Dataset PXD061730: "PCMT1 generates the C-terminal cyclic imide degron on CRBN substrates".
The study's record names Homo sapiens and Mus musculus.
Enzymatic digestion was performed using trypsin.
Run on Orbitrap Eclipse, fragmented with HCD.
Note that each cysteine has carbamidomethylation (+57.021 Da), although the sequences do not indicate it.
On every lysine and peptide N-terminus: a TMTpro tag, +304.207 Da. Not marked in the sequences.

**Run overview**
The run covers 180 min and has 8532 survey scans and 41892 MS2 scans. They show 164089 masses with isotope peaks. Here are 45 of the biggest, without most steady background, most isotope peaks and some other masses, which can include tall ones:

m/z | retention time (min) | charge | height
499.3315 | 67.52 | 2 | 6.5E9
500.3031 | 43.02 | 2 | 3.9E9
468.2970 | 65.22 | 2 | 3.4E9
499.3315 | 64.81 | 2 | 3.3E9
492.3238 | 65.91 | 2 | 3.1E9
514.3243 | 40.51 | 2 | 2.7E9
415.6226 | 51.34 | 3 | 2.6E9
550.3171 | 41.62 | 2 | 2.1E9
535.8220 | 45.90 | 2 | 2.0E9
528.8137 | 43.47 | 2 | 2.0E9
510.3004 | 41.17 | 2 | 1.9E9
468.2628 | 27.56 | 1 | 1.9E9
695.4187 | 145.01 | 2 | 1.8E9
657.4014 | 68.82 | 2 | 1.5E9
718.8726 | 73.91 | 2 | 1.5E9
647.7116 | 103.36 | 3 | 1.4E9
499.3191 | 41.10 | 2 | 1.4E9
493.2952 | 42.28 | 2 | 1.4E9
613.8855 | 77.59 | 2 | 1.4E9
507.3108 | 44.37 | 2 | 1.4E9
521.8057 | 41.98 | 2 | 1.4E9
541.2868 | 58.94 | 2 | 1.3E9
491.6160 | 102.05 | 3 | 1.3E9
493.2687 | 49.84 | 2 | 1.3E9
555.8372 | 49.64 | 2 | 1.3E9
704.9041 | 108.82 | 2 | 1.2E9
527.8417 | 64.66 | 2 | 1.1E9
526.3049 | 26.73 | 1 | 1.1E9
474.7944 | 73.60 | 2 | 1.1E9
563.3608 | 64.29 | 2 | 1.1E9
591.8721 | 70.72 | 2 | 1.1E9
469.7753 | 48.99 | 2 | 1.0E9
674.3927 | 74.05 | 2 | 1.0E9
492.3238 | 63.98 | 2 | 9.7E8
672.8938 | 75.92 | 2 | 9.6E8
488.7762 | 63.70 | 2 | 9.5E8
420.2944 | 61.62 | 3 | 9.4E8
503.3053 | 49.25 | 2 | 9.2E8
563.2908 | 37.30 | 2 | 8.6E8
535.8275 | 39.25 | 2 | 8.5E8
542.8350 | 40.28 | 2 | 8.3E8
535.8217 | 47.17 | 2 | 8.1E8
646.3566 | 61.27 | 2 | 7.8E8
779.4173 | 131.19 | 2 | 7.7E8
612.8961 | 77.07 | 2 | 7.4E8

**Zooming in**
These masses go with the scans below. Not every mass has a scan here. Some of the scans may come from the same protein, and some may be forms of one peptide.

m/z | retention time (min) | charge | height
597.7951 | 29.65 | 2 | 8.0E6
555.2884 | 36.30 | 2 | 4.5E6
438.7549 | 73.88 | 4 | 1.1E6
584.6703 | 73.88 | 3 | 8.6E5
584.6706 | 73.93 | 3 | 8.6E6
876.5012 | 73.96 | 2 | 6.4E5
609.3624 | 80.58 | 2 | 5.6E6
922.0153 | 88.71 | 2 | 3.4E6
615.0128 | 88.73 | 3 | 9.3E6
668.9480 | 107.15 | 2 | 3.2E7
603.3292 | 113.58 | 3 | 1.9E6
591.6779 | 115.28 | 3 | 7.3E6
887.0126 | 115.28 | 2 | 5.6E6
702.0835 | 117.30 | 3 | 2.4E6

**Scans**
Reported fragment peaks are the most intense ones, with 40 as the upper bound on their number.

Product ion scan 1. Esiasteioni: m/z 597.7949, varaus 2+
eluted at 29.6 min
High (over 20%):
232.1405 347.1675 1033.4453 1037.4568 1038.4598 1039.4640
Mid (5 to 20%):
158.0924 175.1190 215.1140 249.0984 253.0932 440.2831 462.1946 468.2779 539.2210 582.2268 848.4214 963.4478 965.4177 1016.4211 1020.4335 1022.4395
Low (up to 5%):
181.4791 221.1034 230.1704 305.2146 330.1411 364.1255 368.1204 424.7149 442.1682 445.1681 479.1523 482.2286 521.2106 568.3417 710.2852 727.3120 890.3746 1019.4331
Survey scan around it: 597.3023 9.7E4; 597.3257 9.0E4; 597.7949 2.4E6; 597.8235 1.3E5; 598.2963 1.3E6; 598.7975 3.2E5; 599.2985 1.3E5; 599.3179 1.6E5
Sequences that fit: {"YQHDDGR": 0.99}
Explained peaks:
m/z 158.0924: y1-NH3
m/z 175.1190: y1
m/z 215.1140: y2-NH3
m/z 232.1405: y2
m/z 253.0932: int HD
m/z 305.2146: intact tag
m/z 330.1411: y3-NH3
m/z 347.1675: y3
m/z 368.1204: int HDD
m/z 424.7149: b4++
m/z 440.2831: a1
m/z 445.1681: y4-NH3
m/z 462.1946: y4
m/z 468.2779: b1
m/z 482.2286: b5++
m/z 568.3417: a2
m/z 582.2268: y5-NH3
m/z 710.2852: y6-NH3
m/z 727.3120: y6
m/z 848.4214: b4
m/z 963.4478: b5

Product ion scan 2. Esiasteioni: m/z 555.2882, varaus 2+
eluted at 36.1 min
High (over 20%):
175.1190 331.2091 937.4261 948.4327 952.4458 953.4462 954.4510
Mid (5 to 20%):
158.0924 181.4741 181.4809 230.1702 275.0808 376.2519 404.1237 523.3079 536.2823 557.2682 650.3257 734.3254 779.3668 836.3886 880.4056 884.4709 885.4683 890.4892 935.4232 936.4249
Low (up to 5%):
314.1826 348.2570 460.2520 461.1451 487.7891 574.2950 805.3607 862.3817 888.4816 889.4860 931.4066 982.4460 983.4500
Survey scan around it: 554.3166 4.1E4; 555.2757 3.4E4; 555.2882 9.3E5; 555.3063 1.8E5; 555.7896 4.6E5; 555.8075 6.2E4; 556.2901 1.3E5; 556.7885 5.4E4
Sequences that fit: {"ACNEGVR": 0.99}
Explained peaks:
m/z 158.0924: y1-NH3
m/z 175.1190: y1
m/z 314.1826: y3-NH3
m/z 331.2091: y3
m/z 348.2570: a1
m/z 376.2519: b1
m/z 404.1237: int CNE
m/z 460.2520: y4
m/z 461.1451: int CNEG
m/z 536.2823: b2
m/z 557.2682: y5-NH3
m/z 574.2950: y5
m/z 650.3257: b3
m/z 734.3254: y6
m/z 779.3668: b4
m/z 836.3886: b5

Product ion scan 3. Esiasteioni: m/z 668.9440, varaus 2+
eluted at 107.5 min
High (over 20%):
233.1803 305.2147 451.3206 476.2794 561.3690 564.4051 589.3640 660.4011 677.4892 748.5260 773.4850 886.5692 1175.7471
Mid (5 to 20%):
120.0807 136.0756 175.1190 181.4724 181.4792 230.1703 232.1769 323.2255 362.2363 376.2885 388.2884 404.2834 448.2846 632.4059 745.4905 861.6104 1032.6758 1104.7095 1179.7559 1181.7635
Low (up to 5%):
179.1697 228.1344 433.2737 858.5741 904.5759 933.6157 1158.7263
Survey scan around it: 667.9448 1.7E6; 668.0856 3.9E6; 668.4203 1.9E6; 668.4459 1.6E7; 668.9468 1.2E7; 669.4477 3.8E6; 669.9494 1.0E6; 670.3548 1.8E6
Sequences that fit: {"GNLALLK": 0.99}
Explained peaks:
m/z 228.1344: int NL
m/z 305.2147: intact tag
m/z 362.2363: b1
m/z 448.2846: a2
m/z 451.3206: y1
m/z 476.2794: b2
m/z 561.3690: a3
m/z 564.4051: y2
m/z 589.3640: b3
m/z 632.4059: a4
m/z 660.4011: b4
m/z 677.4892: y3
m/z 745.4905: a5
m/z 748.5260: y4
m/z 773.4850: b5
m/z 858.5741: a6
m/z 861.6104: y5
m/z 886.5692: b6

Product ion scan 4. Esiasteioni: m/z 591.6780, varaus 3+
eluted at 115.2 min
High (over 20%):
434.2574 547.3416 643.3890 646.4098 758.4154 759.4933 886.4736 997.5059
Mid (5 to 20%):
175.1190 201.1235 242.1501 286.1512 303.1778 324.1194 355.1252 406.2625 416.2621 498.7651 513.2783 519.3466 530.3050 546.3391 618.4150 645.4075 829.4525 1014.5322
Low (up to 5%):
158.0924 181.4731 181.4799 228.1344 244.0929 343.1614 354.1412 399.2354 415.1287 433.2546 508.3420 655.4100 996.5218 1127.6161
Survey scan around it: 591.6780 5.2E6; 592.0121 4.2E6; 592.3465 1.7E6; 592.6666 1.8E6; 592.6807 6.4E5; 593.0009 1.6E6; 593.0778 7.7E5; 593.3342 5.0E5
Sequences that fit: {"ELVLQGADINLQR": 0.99}
Explained peaks:
m/z 158.0924: y1-NH3
m/z 175.1190: y1
m/z 228.1344: int IN
m/z 242.1501: int LQ
m/z 244.0929: int GAD
m/z 286.1512: y2-NH3
m/z 303.1778: y2
m/z 343.1614: int DIN
m/z 399.2354: y3-NH3
m/z 406.2625: a1
m/z 416.2621: y3
m/z 434.2574: b1
m/z 498.7651: y9-H2O++
m/z 513.2783: y4-NH3
m/z 519.3466: a2
m/z 530.3050: y4
m/z 547.3416: b2
m/z 618.4150: a3
m/z 643.3890: y5
m/z 646.4098: b3
m/z 758.4154: y6
m/z 759.4933: b4
m/z 829.4525: y7
m/z 886.4736: y8
m/z 996.5218: y9-H2O
m/z 997.5059: y9-NH3
m/z 1014.5322: y9
m/z 1127.6161: y10

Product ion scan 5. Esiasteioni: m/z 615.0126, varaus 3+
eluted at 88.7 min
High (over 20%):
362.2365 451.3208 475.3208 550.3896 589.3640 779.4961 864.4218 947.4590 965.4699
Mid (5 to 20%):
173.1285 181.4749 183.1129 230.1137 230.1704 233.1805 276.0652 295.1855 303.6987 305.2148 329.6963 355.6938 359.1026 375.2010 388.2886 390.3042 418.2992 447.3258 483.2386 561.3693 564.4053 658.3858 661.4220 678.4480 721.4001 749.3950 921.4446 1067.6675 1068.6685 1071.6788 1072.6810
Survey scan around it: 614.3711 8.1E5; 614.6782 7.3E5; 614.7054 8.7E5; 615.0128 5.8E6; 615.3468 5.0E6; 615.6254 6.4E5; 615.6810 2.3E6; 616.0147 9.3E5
Sequences that fit: {"GLNCDTVTQVK": 0.99}
Explained peaks:
m/z 230.1137: int TQ
m/z 276.0652: int CD
m/z 305.2148: intact tag
m/z 362.2365: b1
m/z 447.3258: a2
m/z 451.3208: y1
m/z 475.3208: b2
m/z 550.3896: y2
m/z 561.3693: a3
m/z 589.3640: b3
m/z 661.4220: y3-NH3
m/z 678.4480: y3
m/z 721.4001: a4
m/z 749.3950: b4
m/z 779.4961: y4
m/z 864.4218: b5
m/z 947.4590: b6-H2O
m/z 965.4699: b6

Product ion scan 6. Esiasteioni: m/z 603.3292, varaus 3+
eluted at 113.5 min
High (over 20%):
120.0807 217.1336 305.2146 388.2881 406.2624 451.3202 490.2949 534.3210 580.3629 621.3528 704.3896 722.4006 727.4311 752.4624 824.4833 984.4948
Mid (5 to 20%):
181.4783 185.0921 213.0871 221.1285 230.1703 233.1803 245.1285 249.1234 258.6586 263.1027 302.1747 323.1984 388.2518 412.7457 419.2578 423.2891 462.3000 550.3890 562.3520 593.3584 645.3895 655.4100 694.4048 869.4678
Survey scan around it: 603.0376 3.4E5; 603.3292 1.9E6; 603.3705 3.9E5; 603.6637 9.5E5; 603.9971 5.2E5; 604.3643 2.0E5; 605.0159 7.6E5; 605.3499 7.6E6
Sequences that fit: {"TQSTFDPFEK": 0.99}
Explained peaks:
m/z 120.0807: imm F
m/z 185.0921: int DP-CO
m/z 213.0871: int DP
m/z 217.1336: int PF-CO
m/z 221.1285: int TF-CO
m/z 245.1285: int PF
m/z 249.1234: int TF
m/z 263.1027: int FD
m/z 305.2146: intact tag
m/z 406.2624: b1
m/z 412.7457: y4++
m/z 451.3202: y1
m/z 534.3210: b2
m/z 562.3520: y2-H2O
m/z 580.3629: y2
m/z 593.3584: a3
m/z 621.3528: b3
m/z 694.4048: a4
m/z 704.3896: b4-H2O
m/z 722.4006: b4
m/z 727.4311: y3
m/z 824.4833: y4
m/z 869.4678: b5
m/z 984.4948: b6

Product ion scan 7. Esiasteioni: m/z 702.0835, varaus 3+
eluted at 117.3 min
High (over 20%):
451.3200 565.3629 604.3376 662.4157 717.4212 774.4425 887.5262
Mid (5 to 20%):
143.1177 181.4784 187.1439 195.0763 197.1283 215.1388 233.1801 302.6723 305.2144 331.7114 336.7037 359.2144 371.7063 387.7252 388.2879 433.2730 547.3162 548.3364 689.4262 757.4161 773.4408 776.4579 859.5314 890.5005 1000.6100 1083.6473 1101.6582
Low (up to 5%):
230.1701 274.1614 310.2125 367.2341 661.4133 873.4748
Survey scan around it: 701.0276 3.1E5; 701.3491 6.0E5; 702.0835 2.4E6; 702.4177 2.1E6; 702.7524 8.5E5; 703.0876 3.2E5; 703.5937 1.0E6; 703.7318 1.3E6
Sequences that fit: {"QNGIGILTLNNPNK": 0.99}
Explained peaks:
m/z 187.1439: int LT-CO
m/z 197.1283: int LT-H2O
m/z 215.1388: int LT
m/z 305.2144: intact tag
m/z 331.7114: y3++
m/z 433.2730: b1
m/z 451.3200: y1
m/z 547.3162: b2
m/z 548.3364: y2-NH3
m/z 565.3629: y2
m/z 604.3376: b3
m/z 662.4157: y3
m/z 689.4262: a4
m/z 717.4212: b4
m/z 757.4161: b5-NH3
m/z 774.4425: b5
m/z 776.4579: y4
m/z 859.5314: a6
m/z 873.4748: y5-NH3
m/z 887.5262: b6
m/z 890.5005: y5
m/z 1000.6100: b7
m/z 1083.6473: b8-H2O
m/z 1101.6582: b8

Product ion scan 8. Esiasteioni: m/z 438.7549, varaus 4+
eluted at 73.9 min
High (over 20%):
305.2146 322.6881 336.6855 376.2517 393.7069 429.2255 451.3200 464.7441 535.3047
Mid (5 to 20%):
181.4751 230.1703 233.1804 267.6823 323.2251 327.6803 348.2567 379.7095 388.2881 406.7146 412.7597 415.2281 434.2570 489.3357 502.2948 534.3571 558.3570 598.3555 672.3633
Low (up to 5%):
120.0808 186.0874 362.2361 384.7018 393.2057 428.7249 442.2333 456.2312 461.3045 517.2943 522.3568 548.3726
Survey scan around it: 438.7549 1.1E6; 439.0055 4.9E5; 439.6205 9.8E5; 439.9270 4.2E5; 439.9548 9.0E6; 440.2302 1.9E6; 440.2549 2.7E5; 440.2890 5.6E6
Sequences that fit: {"ETHNAAIIM(ox)K": 0.99}
Explained peaks:
m/z 186.0874: int NA
m/z 305.2146: intact tag
m/z 327.6803: b3-H2O++
m/z 336.6855: b3++
m/z 384.7018: b4-H2O++
m/z 393.7069: b4++
m/z 429.2255: b5++
m/z 434.2570: b1
m/z 451.3200: y1
m/z 456.2312: b6-NH3++
m/z 464.7441: b6++
m/z 517.2943: b2-H2O
m/z 534.3571: y2-CH4SO
m/z 535.3047: b2
m/z 598.3555: y2
m/z 672.3633: b3

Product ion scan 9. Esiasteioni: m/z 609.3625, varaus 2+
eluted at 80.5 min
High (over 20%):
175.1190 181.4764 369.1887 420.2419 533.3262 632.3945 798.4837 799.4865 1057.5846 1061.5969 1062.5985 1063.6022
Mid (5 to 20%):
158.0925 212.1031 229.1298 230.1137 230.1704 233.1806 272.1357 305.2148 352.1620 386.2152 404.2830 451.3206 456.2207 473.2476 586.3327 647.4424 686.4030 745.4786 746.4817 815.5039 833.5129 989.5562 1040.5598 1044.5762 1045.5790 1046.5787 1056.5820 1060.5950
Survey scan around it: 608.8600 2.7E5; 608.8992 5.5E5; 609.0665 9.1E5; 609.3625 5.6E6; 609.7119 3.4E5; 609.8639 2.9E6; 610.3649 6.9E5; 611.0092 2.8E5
Sequences that fit: {"DLVLSPNR": 0.99}
Explained peaks:
m/z 158.0925: y1-NH3
m/z 175.1190: y1
m/z 272.1357: y2-NH3
m/z 305.2148: intact tag
m/z 369.1887: y3-NH3
m/z 386.2152: y3
m/z 420.2419: b1
m/z 456.2207: y4-NH3
m/z 473.2476: y4
m/z 533.3262: b2
m/z 586.3327: y5
m/z 632.3945: b3
m/z 745.4786: b4
m/z 798.4837: y7

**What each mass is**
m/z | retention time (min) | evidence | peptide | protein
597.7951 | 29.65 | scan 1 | YQHDDGR | Gmfb
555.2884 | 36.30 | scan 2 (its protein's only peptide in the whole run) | ACNEGVR | Ngef (rests on one peptide)
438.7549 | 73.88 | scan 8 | ETHNAAIIM(ox)K | Gmfb
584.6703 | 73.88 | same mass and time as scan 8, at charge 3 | ETHNAAIIM(ox)K | Gmfb
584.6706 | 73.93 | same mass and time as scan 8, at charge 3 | ETHNAAIIM(ox)K | Gmfb
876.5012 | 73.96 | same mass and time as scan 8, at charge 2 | ETHNAAIIM(ox)K | Gmfb
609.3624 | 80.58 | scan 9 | DLVLSPNR | Plxna1
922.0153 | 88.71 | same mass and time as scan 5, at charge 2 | GLNCDTVTQVK | Plxna1
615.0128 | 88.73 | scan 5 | GLNCDTVTQVK | Plxna1
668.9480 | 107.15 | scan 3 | GNLALLK | ANKRD29
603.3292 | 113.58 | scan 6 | TQSTFDPFEK | Cdk14
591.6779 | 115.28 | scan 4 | ELVLQGADINLQR | ANKRD29
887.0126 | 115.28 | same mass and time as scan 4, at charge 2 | ELVLQGADINLQR | ANKRD29
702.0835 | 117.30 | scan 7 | QNGIGILTLNNPNK | Echdc1

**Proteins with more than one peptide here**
- Scans 1 and 8: 2 peptides of Glia maturation factor beta (Gmfb, Q9CQI3). These scans cover residues 26-35 and 75-81 of its 142 residues.
- Scans 3 and 4: 2 peptides of Ankyrin repeat domain-containing protein 29 (ANKRD29, Q8N6D5, Homo sapiens). These scans cover residues 23-29 and 64-76 of its 301 residues.
- Scans 5 and 9: 2 peptides of Plexin-A1 (Plxna1, P70206). These scans cover residues 487-494 and 1520-1530 of its 1894 residues.